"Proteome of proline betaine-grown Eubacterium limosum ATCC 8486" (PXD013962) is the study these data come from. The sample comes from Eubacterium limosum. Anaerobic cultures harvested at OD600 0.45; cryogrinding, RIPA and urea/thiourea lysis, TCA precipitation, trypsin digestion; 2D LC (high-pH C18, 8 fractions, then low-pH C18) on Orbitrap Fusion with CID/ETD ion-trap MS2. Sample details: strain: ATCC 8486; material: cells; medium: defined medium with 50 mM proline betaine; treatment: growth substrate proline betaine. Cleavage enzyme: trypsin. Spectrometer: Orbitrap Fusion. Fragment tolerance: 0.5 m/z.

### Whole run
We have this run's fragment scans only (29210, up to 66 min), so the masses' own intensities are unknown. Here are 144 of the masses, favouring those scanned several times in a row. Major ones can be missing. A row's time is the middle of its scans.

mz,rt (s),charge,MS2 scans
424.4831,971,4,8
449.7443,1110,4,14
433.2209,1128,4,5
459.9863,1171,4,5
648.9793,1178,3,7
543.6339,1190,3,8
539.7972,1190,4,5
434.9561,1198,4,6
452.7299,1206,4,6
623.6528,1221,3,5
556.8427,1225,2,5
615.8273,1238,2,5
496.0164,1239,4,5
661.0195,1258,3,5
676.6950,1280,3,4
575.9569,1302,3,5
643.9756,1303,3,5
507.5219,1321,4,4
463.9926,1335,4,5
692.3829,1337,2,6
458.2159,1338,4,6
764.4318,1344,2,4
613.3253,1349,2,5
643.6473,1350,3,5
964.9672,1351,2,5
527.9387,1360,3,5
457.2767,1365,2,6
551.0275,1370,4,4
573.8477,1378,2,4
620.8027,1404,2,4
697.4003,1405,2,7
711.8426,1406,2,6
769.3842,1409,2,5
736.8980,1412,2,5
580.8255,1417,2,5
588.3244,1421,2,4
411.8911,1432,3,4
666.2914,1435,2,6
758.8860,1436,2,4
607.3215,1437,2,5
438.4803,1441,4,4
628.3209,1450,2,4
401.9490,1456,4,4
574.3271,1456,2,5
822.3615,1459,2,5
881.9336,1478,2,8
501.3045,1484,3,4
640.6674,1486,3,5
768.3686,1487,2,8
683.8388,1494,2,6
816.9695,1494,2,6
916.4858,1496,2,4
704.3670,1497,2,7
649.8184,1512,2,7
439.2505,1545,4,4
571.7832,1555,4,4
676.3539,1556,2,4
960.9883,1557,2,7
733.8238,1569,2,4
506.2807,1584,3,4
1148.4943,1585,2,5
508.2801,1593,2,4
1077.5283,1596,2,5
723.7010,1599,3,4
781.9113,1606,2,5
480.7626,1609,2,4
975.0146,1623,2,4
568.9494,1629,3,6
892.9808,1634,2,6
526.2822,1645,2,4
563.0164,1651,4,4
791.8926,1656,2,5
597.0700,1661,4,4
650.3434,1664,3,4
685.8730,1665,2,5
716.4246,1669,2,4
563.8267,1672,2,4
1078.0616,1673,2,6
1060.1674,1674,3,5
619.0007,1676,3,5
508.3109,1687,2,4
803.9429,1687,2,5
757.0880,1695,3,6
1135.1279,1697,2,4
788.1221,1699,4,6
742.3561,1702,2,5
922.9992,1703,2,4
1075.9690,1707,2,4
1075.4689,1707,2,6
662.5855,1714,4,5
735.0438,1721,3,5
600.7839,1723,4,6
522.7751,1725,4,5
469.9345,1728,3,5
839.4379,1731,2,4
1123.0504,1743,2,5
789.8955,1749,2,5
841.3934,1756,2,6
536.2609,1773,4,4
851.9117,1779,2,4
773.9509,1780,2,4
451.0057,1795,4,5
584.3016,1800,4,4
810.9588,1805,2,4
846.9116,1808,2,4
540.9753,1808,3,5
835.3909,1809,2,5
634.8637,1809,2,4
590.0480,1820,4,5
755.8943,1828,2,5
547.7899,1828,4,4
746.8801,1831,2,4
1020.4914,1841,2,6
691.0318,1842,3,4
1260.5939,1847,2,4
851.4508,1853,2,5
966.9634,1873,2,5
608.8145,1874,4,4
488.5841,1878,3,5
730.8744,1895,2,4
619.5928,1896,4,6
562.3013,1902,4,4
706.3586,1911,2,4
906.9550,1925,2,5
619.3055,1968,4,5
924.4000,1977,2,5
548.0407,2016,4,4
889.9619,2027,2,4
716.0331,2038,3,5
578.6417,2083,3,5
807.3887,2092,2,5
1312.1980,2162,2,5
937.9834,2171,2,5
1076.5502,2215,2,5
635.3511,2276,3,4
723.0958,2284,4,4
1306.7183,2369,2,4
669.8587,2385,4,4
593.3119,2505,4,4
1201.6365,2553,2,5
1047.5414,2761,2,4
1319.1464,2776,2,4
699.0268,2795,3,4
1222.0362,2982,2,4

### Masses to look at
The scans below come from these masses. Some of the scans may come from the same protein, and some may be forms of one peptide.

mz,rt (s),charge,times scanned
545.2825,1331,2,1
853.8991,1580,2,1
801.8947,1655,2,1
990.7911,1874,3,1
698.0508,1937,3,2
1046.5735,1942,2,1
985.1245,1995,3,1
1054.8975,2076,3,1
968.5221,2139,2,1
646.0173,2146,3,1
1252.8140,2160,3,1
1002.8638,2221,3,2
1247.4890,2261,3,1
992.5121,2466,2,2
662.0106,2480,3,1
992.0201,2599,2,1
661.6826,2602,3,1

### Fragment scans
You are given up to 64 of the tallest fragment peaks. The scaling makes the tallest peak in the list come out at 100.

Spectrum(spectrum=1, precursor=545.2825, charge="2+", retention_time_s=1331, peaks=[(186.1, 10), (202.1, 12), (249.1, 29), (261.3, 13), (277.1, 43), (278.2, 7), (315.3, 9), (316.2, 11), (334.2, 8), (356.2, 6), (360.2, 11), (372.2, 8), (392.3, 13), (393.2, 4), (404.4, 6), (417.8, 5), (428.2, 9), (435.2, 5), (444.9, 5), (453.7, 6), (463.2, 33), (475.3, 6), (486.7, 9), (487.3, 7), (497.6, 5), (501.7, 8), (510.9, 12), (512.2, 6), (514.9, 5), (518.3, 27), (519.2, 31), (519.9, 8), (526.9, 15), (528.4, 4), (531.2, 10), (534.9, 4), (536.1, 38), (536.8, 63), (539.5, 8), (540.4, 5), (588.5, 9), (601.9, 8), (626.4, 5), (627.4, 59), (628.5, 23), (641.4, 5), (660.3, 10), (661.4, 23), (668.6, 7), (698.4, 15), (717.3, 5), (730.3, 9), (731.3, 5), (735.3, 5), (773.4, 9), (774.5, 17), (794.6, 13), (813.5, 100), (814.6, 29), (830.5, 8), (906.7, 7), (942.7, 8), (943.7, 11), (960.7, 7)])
Assignments: y(2) (261.3) | y(3) (360.2) | y(6) (627.4) | y(7) (698.4) | y(8) (813.5) | y(9) (942.7) | b(2) (277.1) | b(3) (392.3) | b(4) (463.2) | b(7) (730.3) | b(9) (943.7) | a(2) (249.1) | a(4) (435.2) | precursor-18^2 (536.1) | b(3) iso1 (393.2) | y(6) iso1 (628.5) | b(7) iso1 (731.3) | y(8) iso1 (814.6)
Assignment: FEDAPGIVNK
Certainty: 99%

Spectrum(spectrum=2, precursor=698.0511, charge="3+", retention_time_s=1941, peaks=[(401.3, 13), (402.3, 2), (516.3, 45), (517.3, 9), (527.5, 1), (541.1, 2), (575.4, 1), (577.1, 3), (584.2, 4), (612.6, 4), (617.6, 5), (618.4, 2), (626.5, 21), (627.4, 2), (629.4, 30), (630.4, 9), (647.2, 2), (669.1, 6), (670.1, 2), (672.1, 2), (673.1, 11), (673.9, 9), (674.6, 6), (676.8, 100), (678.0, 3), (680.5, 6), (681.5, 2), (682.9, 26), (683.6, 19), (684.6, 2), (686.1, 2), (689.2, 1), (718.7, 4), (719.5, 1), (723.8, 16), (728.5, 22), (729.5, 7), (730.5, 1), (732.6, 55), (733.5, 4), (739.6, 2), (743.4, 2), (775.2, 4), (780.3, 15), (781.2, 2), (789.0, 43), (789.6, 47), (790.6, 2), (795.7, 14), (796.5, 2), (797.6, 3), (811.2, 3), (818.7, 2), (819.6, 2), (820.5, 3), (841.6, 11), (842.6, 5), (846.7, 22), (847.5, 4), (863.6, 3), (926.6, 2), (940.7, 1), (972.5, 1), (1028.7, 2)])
Assignments: y(3) (401.3) | y(4) (516.3) | y(5) (629.4) | y(6) (728.5) | y(7) (841.6) | y(11)^2 (612.6) | b(10) (926.6) | b(13)^2 (626.5) | b(14)^2 (682.9) | b(15)^2 (732.6) | b(16)^2 (789.0) | b(17)^2 (846.7) | b(7)-17 (680.5) | y(3) iso1 (402.3) | y(4) iso1 (517.3) | y(5) iso1 (630.4) | b(7)-17 iso1 (681.5) | y(6) iso1 (729.5) | y(7) iso1 (842.6)
Assignment: RTGLVGIGDGPEVLVLDPER
Certainty: 99%

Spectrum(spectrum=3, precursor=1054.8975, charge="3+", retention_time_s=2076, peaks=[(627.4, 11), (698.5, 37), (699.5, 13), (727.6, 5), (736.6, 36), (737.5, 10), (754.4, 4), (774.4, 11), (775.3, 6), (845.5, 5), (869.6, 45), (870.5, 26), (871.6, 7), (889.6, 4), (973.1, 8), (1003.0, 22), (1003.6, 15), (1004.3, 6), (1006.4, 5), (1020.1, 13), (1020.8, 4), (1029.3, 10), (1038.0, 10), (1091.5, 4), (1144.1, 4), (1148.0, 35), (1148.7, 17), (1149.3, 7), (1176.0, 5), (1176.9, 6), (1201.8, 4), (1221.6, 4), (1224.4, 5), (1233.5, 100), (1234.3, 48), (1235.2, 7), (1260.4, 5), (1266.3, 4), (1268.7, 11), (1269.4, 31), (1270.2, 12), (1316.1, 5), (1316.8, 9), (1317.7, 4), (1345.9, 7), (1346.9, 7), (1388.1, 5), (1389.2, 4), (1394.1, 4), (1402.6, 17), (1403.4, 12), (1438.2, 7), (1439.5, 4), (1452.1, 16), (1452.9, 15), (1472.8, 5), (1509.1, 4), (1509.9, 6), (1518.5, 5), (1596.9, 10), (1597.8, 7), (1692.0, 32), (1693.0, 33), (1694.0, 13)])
Assignments: y(6) (627.4) | y(7) (698.5) | y(21)^2 (1148.0) | y(29)^3 (1003.0) | b(8) (754.4) | b(9) (869.6) | b(17) (1692.0) | b(20)^2 (1038.0) | b(22)^2 (1176.0) | b(24)^2 (1268.7) | b(26)^2 (1345.9) | b(27)^2 (1402.6) | b(28)^2 (1452.1) | b(29)^2 (1509.1) | y(13)^2 or b(8)-18 (736.6) | b(23)^2 or y(23)^2 (1233.5) | y(7) iso1 (699.5) | b(9) iso1 (870.5) | b(17) iso1 (1693.0)
Assignment: RTGLVGIGDGPEVLVLDPERFEDAPGIVNK
Certainty: 90%

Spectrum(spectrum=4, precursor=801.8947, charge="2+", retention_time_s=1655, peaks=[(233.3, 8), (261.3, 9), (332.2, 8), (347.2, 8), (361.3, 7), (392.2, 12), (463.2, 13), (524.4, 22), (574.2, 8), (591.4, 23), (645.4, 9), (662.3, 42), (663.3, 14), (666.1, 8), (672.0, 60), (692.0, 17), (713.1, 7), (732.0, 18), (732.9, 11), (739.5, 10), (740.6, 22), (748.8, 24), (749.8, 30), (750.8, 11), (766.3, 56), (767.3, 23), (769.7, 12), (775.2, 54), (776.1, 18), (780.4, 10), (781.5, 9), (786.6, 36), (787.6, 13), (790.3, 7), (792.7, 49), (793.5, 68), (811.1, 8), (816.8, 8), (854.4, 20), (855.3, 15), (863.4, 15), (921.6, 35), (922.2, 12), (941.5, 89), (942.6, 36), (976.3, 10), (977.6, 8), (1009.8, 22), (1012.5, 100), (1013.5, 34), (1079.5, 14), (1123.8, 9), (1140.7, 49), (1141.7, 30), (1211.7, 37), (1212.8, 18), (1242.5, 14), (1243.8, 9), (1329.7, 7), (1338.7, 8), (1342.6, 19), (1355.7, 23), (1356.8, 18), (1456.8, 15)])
Assignments: y(3) (361.3) | y(4) (524.4) | y(6) (740.6) | y(7) (854.4) | y(8) (941.5) | y(9) (1012.5) | y(10) (1140.7) | y(11) (1211.7) | y(12) (1342.6) | y(12)^2 (672.0) | b(2) (261.3) | b(3) (392.2) | b(4) (463.2) | b(5) (591.4) | b(6) (662.3) | b(8) (863.4) | b(10) (1079.5) | b(11) (1242.5) | b(12) (1355.7) | b(13) (1456.8) | b(5)-17 (574.2) | b(6)-17 (645.4) | b(12)-17 (1338.7) | a(2) (233.3) | precursor-18^2 (792.7) | b(6) iso1 (663.3) | y(8) iso1 (942.6) | y(9) iso1 (1013.5) | y(10) iso1 (1141.7) | y(11) iso1 (1212.8) | b(12) iso1 (1356.8)
Assignment: FLMAQASNSEYLTK
Certainty: 99%

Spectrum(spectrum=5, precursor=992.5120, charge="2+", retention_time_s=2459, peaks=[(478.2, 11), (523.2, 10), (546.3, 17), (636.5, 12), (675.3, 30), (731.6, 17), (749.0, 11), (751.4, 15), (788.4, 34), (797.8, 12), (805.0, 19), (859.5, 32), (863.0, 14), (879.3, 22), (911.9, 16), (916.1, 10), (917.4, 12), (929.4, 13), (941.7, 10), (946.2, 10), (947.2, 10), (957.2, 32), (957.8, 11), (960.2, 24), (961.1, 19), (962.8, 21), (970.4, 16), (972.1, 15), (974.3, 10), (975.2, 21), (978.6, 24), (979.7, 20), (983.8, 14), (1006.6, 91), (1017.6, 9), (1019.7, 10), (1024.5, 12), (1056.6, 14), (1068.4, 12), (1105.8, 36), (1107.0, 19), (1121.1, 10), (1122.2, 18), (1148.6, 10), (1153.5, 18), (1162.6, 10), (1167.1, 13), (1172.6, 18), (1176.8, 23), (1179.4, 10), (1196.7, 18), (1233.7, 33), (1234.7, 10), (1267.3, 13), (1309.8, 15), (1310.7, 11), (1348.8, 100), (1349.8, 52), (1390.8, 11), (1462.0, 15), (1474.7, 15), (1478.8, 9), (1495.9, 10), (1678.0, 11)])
Assignments: y(5) (546.3) | y(6) (675.3) | y(7) (788.4) | y(8) (859.5) | y(9) (1006.6) | y(10) (1105.8) | y(11) (1176.8) | y(12) (1233.7) | y(13) (1348.8) | y(14) (1462.0) | y(14)^2 (731.6) | y(15)^2 (805.0) | b(4) (523.2) | b(5) (636.5) | b(6) (751.4) | b(8) (879.3) | b(9) (978.6) | b(11) (1196.7) | b(12) (1309.8) | b(14) (1495.9) | b(14)-17 (1478.8) | b(16)-18 (1678.0) | precursor-18^2 (983.8) | y(12) iso1 (1234.7) | b(12) iso1 (1310.7) | y(13) iso1 (1349.8)
Assignment: IFDFLN(deam)GAVFALEGSINR
Certainty: 99%

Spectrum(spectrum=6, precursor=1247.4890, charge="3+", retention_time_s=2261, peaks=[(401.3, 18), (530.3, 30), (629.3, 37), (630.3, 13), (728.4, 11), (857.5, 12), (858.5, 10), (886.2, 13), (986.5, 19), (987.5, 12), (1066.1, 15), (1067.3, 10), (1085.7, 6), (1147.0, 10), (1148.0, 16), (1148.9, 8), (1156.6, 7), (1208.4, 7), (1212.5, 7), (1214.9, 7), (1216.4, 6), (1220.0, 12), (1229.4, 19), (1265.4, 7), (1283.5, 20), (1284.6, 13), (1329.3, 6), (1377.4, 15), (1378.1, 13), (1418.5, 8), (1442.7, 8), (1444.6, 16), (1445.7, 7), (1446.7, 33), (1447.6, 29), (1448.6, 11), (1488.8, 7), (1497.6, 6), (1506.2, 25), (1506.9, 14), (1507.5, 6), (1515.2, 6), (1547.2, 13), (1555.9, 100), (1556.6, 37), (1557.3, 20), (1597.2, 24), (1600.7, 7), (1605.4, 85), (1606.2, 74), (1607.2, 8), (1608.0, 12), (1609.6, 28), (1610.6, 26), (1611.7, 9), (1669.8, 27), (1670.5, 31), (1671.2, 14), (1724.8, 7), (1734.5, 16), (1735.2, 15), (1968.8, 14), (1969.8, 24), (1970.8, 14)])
Assignments: y(3) (401.3) | y(4) (530.3) | y(5) (629.3) | y(6) (728.4) | y(7) (857.5) | y(8) (986.5) | y(9) (1085.7) | y(12) (1444.6) | y(14)^2 (886.2) | y(18)^2 (1147.0) | b(11) (1283.5) | b(12) (1446.7) | b(13) (1609.6) | b(14) (1724.8) | b(16) (1968.8) | b(18)^2 (1148.0) | b(22)^2 (1377.4) | b(24)^2 (1506.2) | b(25)^2 (1555.9) | b(26)^2 (1605.4) | b(27)^2 (1669.8) | b(28)^2 (1734.5) | b(11)-18 (1265.4) | a(12) (1418.5) | y(5) iso1 (630.3) | y(8) iso1 (987.5) | b(11) iso1 (1284.6) | y(12) iso1 (1445.7) | b(12) iso1 (1447.6) | b(13) iso1 (1610.6)
Assignment: VFGMEMDDDDQYYDDEYYDDEVEEVVEEPR as its M+2 isotope
Certainty: 99%

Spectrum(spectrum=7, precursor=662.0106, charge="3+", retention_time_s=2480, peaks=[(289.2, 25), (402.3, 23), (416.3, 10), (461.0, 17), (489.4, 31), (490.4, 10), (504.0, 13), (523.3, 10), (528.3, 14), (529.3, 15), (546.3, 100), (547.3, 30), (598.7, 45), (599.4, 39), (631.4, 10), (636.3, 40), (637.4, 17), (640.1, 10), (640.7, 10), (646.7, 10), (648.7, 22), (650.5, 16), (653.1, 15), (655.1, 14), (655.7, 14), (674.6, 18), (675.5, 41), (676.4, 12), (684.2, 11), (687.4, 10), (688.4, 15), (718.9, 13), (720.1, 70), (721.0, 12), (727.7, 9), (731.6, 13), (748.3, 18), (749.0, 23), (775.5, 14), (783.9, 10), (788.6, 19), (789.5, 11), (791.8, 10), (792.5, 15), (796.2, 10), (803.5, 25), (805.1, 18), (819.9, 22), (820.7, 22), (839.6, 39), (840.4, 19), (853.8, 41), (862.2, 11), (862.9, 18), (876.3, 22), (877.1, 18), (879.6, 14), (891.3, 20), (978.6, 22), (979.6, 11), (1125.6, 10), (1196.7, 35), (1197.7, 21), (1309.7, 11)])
The same neutral mass as scan 5, at another charge and at about the same time. The peaks in common include that scan's b(9), b(11), b(12), y(5), y(6), y(7), y(14)^2 and y(15)^2.
Assignments: y(2) (289.2) | y(3) (402.3) | y(4) (489.4) | y(5) (546.3) | y(6) (675.5) | y(7) (788.6) | y(9)^2 (504.0) | y(14)^2 (731.6) | y(15)^2 (805.1) | b(4) (523.3) | b(5) (636.3) | b(8) (879.6) | b(9) (978.6) | b(10) (1125.6) | b(11) (1196.7) | b(11)^2 (598.7) | b(12) (1309.7) | b(12)^2 (655.7) | b(13)^2 (720.1) | y(5)-18 (528.3) | y(15)-18^2 (796.2) | b(16)-18^2 (839.6) | y(4) iso1 (490.4) | y(5) iso1 (547.3) | b(5) iso1 (637.4) | y(6) iso1 (676.4) | y(7) iso1 (789.5) | b(9) iso1 (979.6) | b(11) iso1 (1197.7)
Assignment: IFDFLN(deam)GAVFALEGSINR
Certainty: 90%

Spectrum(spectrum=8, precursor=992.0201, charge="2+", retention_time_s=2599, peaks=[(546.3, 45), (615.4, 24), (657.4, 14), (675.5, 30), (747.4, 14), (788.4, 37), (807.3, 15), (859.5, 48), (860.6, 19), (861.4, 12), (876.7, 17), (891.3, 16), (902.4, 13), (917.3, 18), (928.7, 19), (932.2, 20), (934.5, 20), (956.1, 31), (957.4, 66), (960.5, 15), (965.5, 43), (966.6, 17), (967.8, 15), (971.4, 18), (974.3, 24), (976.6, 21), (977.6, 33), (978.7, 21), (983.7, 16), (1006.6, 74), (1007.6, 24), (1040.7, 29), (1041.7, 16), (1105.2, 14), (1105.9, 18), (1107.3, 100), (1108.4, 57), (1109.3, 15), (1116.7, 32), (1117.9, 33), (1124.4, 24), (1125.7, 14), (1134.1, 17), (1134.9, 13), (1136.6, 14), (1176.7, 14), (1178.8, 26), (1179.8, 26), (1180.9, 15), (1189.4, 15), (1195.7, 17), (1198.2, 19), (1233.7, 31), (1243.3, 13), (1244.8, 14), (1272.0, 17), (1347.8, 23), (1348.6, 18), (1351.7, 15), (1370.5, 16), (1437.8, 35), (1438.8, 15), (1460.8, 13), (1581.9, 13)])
Relative to scan 5, this peptide measures about 0.98 Da lighter. Recurring here: that scan's y(5), y(6), y(7), y(8), y(9), y(11) and y(12).
Assignments: y(5) (546.3) | y(6) (675.5) | y(7) (788.4) | y(8) (859.5) | y(9) (1006.6) | y(11) (1176.7) | y(12) (1233.7) | y(13) (1347.8) | y(14) (1460.8) | b(7) (807.3) | b(9) (977.6) | b(11) (1195.7) | b(13) (1437.8) | b(15) (1581.9) | y(6)-18 (657.4) | b(9)-17 (960.5) | y(8) iso1 (860.6) | b(9) iso1 (978.7) | y(9) iso1 (1007.6) | b(13) iso1 (1438.8)
Assignment: IFDFLNGAVFALEGSINR
Certainty: 99%

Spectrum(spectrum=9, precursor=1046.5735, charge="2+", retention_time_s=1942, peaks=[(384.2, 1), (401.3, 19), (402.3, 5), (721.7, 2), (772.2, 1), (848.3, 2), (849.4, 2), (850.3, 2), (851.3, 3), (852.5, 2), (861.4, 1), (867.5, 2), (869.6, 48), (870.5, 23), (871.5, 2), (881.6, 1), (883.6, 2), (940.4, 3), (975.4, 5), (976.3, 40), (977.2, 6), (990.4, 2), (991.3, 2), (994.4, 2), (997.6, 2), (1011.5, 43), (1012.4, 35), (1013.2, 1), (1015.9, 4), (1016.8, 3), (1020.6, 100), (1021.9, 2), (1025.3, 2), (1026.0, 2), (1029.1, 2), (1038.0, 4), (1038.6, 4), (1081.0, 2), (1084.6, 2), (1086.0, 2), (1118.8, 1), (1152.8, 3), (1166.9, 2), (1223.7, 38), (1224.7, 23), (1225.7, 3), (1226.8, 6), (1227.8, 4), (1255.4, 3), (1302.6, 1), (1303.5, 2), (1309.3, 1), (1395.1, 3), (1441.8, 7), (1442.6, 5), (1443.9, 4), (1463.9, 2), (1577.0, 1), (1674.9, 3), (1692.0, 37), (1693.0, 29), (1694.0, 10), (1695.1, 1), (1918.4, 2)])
Assignments: y(3) (401.3) | y(8) (940.4) | y(11) (1223.7) | b(9) (869.6) | b(12) (1152.8) | b(15) (1463.9) | b(16) (1577.0) | b(17) (1692.0) | b(17)-17 (1674.9) | y(3) iso1 (402.3) | b(9) iso1 (870.5) | y(11) iso1 (1224.7) | b(17) iso1 (1693.0)
Assignment: RTGLVGIGDGPEVLVLDPER
Certainty: 90%

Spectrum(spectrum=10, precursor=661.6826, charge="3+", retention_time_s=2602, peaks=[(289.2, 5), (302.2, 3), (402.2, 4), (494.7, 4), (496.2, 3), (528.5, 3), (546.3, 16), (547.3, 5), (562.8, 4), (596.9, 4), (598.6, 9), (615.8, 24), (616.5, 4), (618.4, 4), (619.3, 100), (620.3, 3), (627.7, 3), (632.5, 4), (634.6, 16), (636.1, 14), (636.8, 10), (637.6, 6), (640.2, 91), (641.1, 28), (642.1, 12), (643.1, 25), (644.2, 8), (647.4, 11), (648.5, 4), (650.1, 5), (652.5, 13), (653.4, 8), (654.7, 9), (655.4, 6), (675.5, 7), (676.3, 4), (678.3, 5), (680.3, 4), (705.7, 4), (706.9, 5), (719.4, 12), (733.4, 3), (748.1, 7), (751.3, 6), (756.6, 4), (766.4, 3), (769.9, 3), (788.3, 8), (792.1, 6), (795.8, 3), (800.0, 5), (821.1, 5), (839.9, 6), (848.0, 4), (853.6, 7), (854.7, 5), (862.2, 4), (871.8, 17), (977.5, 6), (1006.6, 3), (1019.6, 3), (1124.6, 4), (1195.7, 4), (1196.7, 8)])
The same neutral mass as scan 8, in a different charge state and at about the same time. Shared peaks include that scan's b(9), b(11), y(5), y(6), y(7) and y(9).
Assignments: y(2) (289.2) | y(3) (402.2) | y(5) (546.3) | y(6) (675.5) | y(7) (788.3) | y(9) (1006.6) | b(9) (977.5) | b(10) (1124.6) | b(11) (1195.7) | b(11)^2 (598.6) | b(12)^2 (654.7) | b(13)^2 (719.4) | b(16)^2 (848.0) | b(5)-18 (618.4) | b(5)-17 (619.3) | b(6)-17 (733.4) | y(5) iso1 (547.3) | b(5)-17 iso1 (620.3)
Assignment: IFDFLNGAVFALEGSINR
Certainty: 90%

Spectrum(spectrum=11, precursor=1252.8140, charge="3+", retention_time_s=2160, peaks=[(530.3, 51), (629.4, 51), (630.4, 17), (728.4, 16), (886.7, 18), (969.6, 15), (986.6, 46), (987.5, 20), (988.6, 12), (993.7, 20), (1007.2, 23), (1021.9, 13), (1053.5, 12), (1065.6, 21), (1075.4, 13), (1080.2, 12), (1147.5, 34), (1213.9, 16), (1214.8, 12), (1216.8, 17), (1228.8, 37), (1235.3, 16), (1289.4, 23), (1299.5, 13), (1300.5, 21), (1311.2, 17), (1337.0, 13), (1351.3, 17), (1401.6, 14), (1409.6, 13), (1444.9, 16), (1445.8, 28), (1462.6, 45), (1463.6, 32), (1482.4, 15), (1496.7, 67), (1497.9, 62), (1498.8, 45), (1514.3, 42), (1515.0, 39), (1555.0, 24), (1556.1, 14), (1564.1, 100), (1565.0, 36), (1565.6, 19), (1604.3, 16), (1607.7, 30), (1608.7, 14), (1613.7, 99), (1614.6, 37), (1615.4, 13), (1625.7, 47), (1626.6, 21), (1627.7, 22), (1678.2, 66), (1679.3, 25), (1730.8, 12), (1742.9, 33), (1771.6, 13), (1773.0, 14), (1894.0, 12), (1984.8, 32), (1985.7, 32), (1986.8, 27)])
Assignments: y(4) (530.3) | y(5) (629.4) | y(6) (728.4) | y(8) (986.6) | y(13) (1607.7) | y(17)^2 (1065.6) | y(19)^2 (1228.8) | b(11) (1300.5) | b(16)^2 (993.7) | b(19)^2 (1213.9) | b(25)^2 (1564.1) | b(26)^2 (1613.7) | b(27)^2 (1678.2) | b(28)^2 (1742.9) | y(8)-17 (969.6) | y(24)-18^2 or b(24)^2 (1514.3) | y(5) iso1 (630.4) | y(8) iso1 (987.5) | y(13) iso1 (1608.7)
Assignment: VFGM(ox)EMDDDDQ(deam)YYDDEYYDDEVEEVVEEPR as its M+1 isotope
Certainty: 90%

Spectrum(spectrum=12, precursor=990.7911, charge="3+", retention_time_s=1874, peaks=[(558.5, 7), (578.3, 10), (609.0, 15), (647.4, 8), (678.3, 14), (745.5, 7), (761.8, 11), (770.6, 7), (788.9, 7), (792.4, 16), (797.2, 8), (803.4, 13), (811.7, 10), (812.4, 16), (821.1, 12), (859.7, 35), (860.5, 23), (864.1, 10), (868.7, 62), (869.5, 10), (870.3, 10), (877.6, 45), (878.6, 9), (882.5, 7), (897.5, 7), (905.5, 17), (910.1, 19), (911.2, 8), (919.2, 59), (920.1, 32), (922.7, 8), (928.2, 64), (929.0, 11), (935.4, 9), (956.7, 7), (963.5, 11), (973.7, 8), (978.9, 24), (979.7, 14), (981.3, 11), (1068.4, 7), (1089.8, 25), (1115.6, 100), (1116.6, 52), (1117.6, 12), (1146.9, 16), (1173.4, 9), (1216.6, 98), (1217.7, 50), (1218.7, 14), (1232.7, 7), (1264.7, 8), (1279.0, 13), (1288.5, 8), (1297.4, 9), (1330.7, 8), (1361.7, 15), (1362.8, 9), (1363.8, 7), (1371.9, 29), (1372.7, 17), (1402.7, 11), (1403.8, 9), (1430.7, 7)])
Assignments: y(5) (678.3) | y(6) (792.4) | y(7) (905.5) | y(9) (1115.6) | y(9)^2 (558.5) | y(10) (1216.6) | y(10)^2 (609.0) | y(12) (1430.7) | y(22)^2 (1279.0) | y(24)^2 (1371.9) | b(14)^2 (770.6) | b(15)^2 (821.1) | b(16)^2 (877.6) | b(17)^2 (928.2) | b(20)^2 (1089.8) | b(21)^2 (1146.9) | b(23)^2 (1297.4) | b(16)-18^2 (868.7) | b(17)-18^2 (919.2) | y(9) iso1 (1116.6) | y(10) iso1 (1217.7)
Assignment: QVSVSTSM(ox)EKDESDTITPILNWDDDK as its M+1 isotope
Certainty: 90%

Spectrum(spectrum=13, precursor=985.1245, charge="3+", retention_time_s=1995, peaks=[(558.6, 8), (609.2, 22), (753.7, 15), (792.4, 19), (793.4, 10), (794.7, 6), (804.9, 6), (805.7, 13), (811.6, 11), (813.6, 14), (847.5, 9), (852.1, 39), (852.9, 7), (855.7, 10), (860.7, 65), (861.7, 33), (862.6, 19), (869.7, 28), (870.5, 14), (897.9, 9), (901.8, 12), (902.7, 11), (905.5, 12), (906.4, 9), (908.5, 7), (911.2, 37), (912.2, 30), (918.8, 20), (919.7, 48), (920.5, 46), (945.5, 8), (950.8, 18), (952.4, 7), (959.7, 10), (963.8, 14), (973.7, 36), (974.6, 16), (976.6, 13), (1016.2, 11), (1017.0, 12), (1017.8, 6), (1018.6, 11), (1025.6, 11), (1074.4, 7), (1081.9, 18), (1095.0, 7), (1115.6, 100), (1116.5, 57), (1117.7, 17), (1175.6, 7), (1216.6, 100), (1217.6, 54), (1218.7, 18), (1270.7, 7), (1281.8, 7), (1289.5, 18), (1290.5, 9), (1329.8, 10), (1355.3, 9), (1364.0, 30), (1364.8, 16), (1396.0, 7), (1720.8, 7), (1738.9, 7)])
Assignments: y(6) (792.4) | y(7) (905.5) | y(8) (1018.6) | y(9) (1115.6) | y(9)^2 (558.6) | y(10) (1216.6) | y(10)^2 (609.2) | y(11) (1329.8) | y(22)^2 (1270.7) | y(22)^3 (847.5) | y(24)^2 (1364.0) | b(16)^2 (869.7) | b(17)^2 (919.7) | b(20)^2 (1081.9) | b(23)^2 (1289.5) | b(11)-17 (1175.6) | b(16)-17 (1720.8) | b(16)-18^2 (860.7) | b(17)-18^2 (911.2) | b(18)-18^2 (959.7) | b(19)-18^2 (1016.2) | y(6) iso1 (793.4) | y(7) iso1 (906.4) | y(9) iso1 (1116.5) | y(10) iso1 (1217.6)
Assignment: QVSVSTSMEKDESDTITPILNWDDDK
Certainty: 90%

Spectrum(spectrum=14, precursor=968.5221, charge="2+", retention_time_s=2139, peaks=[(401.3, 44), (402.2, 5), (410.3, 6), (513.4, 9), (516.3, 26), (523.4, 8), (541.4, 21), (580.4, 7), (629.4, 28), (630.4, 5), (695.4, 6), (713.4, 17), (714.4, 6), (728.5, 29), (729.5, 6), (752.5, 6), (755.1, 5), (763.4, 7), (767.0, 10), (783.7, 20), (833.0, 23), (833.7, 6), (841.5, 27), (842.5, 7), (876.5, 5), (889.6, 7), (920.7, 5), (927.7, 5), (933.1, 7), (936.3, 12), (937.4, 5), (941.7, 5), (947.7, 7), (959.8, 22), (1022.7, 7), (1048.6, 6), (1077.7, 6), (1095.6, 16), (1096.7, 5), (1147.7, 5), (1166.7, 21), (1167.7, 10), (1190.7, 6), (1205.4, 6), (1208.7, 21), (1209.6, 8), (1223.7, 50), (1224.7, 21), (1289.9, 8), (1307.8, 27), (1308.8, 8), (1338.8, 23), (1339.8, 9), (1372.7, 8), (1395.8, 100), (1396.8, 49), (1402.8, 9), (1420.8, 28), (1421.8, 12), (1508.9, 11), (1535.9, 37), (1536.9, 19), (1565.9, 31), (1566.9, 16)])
Compared with scan 2, the neutral mass is about 156.10 Da lighter. Recurring here: scan 2's y(3), y(4), y(5), y(6) and y(7).
Assignments: y(3) (401.3) | y(4) (516.3) | y(5) (629.4) | y(6) (728.5) | y(7) (841.5) | y(10) (1166.7) | y(11) (1223.7) | y(12) (1338.8) | y(13) (1395.8) | y(14) (1508.9) | y(14)^2 (755.1) | y(15) (1565.9) | y(15)^2 (783.7) | y(16)^2 (833.0) | y(17)^2 (889.6) | b(6) (541.4) | b(8) (713.4) | b(12) (1095.6) | b(13) (1208.7) | b(14) (1307.8) | b(15) (1420.8) | b(16) (1535.9) | b(5)-18 (410.3) | b(6)-18 (523.4) | b(7)-18 (580.4) | b(8)-18 (695.4) | b(9)-18 (752.5) | b(12)-18 (1077.7) | b(13)-18 (1190.7) | b(14)-18 (1289.9) | b(15)-18 (1402.8) | a(6) (513.4) | precursor-18^2 (959.8) | y(3) iso1 (402.2) | y(5) iso1 (630.4) | b(8) iso1 (714.4) | y(6) iso1 (729.5) | y(7) iso1 (842.5) | b(12) iso1 (1096.7) | y(10) iso1 (1167.7) | b(13) iso1 (1209.6) | y(11) iso1 (1224.7) | b(14) iso1 (1308.8) | y(12) iso1 (1339.8) | y(13) iso1 (1396.8) | b(15) iso1 (1421.8) | b(16) iso1 (1536.9) | y(15) iso1 (1566.9)
Assignment: TGLVGIGDGPEVLVLDPER
Certainty: 99%

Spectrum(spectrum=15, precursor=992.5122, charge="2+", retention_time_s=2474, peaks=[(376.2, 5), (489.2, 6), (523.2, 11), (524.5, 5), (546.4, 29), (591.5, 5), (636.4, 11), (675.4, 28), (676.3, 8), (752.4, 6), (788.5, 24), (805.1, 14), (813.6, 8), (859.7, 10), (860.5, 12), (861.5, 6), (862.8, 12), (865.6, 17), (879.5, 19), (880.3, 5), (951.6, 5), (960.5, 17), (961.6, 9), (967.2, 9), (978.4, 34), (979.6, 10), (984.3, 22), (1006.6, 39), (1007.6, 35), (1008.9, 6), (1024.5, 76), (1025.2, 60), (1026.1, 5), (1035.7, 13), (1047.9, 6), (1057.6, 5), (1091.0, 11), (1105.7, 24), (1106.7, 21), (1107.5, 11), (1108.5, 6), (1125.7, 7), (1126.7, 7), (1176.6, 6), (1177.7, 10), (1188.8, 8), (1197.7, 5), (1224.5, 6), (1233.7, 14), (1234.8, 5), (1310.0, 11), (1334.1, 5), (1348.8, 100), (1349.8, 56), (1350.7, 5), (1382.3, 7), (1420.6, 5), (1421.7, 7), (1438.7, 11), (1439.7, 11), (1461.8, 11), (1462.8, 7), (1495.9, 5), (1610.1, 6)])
The same neutral mass as scan 7, at another charge and at about the same time. The peaks in common include scan 7's b(8), b(9), b(10), y(4), y(5), y(6), y(7) and y(15)^2.
Assignments: y(4) (489.2) | y(5) (546.4) | y(6) (675.4) | y(7) (788.5) | y(9) (1006.6) | y(10) (1105.7) | y(11) (1176.6) | y(12) (1233.7) | y(13) (1348.8) | y(14) (1461.8) | y(15)^2 (805.1) | y(16)^2 (862.8) | b(3) (376.2) | b(4) (523.2) | b(5) (636.4) | b(8) (879.5) | b(9) (978.4) | b(10) (1125.7) | b(13) (1438.7) | b(14) (1495.9) | b(9)-18 (960.5) | b(13)-18 (1420.6) | b(13)-17 (1421.7) | precursor-17^2 (984.3) | y(6) iso1 (676.3) | b(8) iso1 (880.3) | y(10) iso1 (1106.7) | y(12) iso1 (1234.8) | y(13) iso1 (1349.8) | b(13) iso1 (1439.7) | y(14) iso1 (1462.8)
Assignment: IFDFLN(deam)GAVFALEGSINR
Certainty: 98%

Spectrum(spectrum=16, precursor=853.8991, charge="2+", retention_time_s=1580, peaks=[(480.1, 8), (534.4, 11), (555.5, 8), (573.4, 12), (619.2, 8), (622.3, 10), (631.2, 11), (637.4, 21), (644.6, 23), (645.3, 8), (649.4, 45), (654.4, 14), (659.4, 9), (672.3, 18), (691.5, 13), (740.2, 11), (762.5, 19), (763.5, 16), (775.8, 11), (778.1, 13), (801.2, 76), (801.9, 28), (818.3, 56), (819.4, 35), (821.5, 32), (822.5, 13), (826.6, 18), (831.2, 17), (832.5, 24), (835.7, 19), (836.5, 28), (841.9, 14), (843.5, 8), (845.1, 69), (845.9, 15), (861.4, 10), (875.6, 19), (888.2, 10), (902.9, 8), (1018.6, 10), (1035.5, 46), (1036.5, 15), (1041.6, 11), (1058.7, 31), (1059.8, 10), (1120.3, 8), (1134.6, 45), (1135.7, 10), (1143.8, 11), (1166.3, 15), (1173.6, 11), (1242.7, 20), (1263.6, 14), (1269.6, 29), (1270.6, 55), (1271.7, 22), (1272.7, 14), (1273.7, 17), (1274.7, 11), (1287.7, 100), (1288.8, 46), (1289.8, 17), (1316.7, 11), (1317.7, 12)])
Assignments: y(5) (534.4) | y(6) (649.4) | y(7) (762.5) | y(8) (875.6) | y(9) (1035.5) | y(10) (1134.6) | y(11) (1263.6) | b(5) (573.4) | b(6) (672.3) | b(7) (832.5) | b(9) (1058.7) | b(10) (1173.6) | b(12) (1317.7) | y(9)-17 (1018.6) | b(6)-18 (654.4) | b(9)-17 (1041.6) | b(11)-18 (1242.7) | precursor-18^2 (845.1) | y(9) iso1 (1036.5) | b(9) iso1 (1059.8) | y(10) iso1 (1135.7)
Assignment: LNDTEVC(cam)LIDSGNEK
Certainty: 99%

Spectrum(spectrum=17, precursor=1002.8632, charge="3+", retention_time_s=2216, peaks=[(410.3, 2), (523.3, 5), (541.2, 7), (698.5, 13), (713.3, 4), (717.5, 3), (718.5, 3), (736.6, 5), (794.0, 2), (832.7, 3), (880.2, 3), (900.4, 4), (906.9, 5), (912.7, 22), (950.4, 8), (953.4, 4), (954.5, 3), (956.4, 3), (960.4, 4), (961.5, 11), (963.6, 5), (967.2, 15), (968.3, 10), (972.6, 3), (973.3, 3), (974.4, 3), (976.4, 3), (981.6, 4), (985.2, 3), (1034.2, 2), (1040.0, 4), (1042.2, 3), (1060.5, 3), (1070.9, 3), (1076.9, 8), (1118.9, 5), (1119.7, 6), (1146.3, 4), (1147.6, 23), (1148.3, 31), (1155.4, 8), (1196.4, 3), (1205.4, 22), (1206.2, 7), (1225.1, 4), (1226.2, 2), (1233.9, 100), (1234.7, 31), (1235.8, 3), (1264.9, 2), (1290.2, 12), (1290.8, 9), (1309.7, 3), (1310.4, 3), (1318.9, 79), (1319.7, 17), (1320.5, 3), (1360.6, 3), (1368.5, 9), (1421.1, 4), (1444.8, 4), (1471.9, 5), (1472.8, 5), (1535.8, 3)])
Against scan 3, this peptide measures about 156.10 Da lighter. Shared peaks include that scan's y(7) and y(21)^2. Shifted by that mass: that scan's b(9) to 713.3 (b(8) here), b(17) to 1535.8 (b(16) here).
Assignments: y(7) (698.5) | y(13) (1471.9) | y(14)^2 (794.0) | y(21)^2 (1147.6) | y(22)^2 (1205.4) | y(23)^2 (1233.9) | y(24)^2 (1290.2) | y(25)^2 (1318.9) | y(26)^2 (1368.5) | y(26)^3 (912.7) | b(6) (541.2) | b(8) (713.3) | b(16) (1535.8) | b(22)^2 (1155.4) | b(5)-18 (410.3) | b(6)-18 (523.3) | y(27)^3 or b(19)-18^2 (950.4) | y(13) iso1 (1472.8)
Assignment: TGLVGIGDGPEVLVLDPERFEDAPGIVNK
Certainty: 90%

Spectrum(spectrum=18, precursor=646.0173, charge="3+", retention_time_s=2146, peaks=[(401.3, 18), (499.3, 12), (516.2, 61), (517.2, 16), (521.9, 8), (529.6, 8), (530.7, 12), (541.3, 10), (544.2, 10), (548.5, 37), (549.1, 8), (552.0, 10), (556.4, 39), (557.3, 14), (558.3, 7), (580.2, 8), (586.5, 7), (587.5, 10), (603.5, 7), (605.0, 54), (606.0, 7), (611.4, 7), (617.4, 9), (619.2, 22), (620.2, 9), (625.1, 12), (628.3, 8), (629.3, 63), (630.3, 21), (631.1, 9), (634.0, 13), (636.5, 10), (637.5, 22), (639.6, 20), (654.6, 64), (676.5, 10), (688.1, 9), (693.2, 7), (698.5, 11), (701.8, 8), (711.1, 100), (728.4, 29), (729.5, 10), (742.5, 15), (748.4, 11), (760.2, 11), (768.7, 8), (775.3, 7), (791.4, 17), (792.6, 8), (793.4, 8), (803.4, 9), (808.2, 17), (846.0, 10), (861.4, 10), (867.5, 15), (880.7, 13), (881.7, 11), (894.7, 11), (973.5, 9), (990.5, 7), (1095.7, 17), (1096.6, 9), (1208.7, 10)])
Same neutral mass as scan 14, in a different charge state and at about the same time. Shared peaks include scan 14's b(6), b(12), b(13), y(3), y(4), y(5) and y(6).
Assignments: y(3) (401.3) | y(4) (516.2) | y(5) (629.3) | y(6) (728.4) | y(13)^2 (698.5) | b(6) (541.3) | b(10) (867.5) | b(12) (1095.7) | b(12)^2 (548.5) | b(13) (1208.7) | b(13)^2 (605.0) | b(14)^2 (654.6) | b(15)^2 (711.1) | b(16)^2 (768.7) | y(5)-18 (611.4) | y(11)-18^2 (603.5) | b(17)-18^2 (808.2) | y(4) iso1 (517.2) | y(5) iso1 (630.3) | y(6) iso1 (729.5) | b(12) iso1 (1096.6)
Assignment: TGLVGIGDGPEVLVLDPER
Certainty: 90%

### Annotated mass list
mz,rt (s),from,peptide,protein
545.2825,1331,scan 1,FEDAPGIVNK,sepF
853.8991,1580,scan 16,LNDTEVC(cam)LIDSGNEK,MBL fold metallo-hydrolase (A0AAC9QX84)
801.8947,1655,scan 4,FLMAQASNSEYLTK,MBL fold metallo-hydrolase (A0AAC9QX84)
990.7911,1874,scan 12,QVSVSTSM(ox)EKDESDTITPILNWDDDK as its M+1 isotope,sepF
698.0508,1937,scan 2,RTGLVGIGDGPEVLVLDPER,sepF
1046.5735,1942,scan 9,RTGLVGIGDGPEVLVLDPER,sepF
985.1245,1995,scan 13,QVSVSTSMEKDESDTITPILNWDDDK,sepF
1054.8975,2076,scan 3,RTGLVGIGDGPEVLVLDPERFEDAPGIVNK,sepF
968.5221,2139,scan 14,TGLVGIGDGPEVLVLDPER,sepF
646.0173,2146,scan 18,TGLVGIGDGPEVLVLDPER,sepF
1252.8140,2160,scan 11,VFGM(ox)EMDDDDQ(deam)YYDDEYYDDEVEEVVEEPR as its M+1 isotope,sepF
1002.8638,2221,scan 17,TGLVGIGDGPEVLVLDPERFEDAPGIVNK,sepF
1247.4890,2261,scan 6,VFGMEMDDDDQYYDDEYYDDEVEEVVEEPR as its M+2 isotope,sepF
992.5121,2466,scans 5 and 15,IFDFLN(deam)GAVFALEGSINR,sepF
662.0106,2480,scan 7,IFDFLN(deam)GAVFALEGSINR,sepF
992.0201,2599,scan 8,IFDFLNGAVFALEGSINR,sepF
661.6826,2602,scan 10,IFDFLNGAVFALEGSINR,sepF

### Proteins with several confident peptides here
- Scans 1, 2, 3, 5, 6, 7, 8, 9, 10, 11, 12, 13, 14, 15, 17 and 18: 8 peptides of Cell division protein SepF (sepF, A0AAC9QUH1). These scans cover residues 13-42, 58-87, 109-126 and 138-163 of its 163 residues.
- Scans 4 and 16: 2 peptides of MBL fold metallo-hydrolase (B2M23_17600, A0AAC9QX84). These scans cover residues 25-39 and 116-129 of its 294 residues.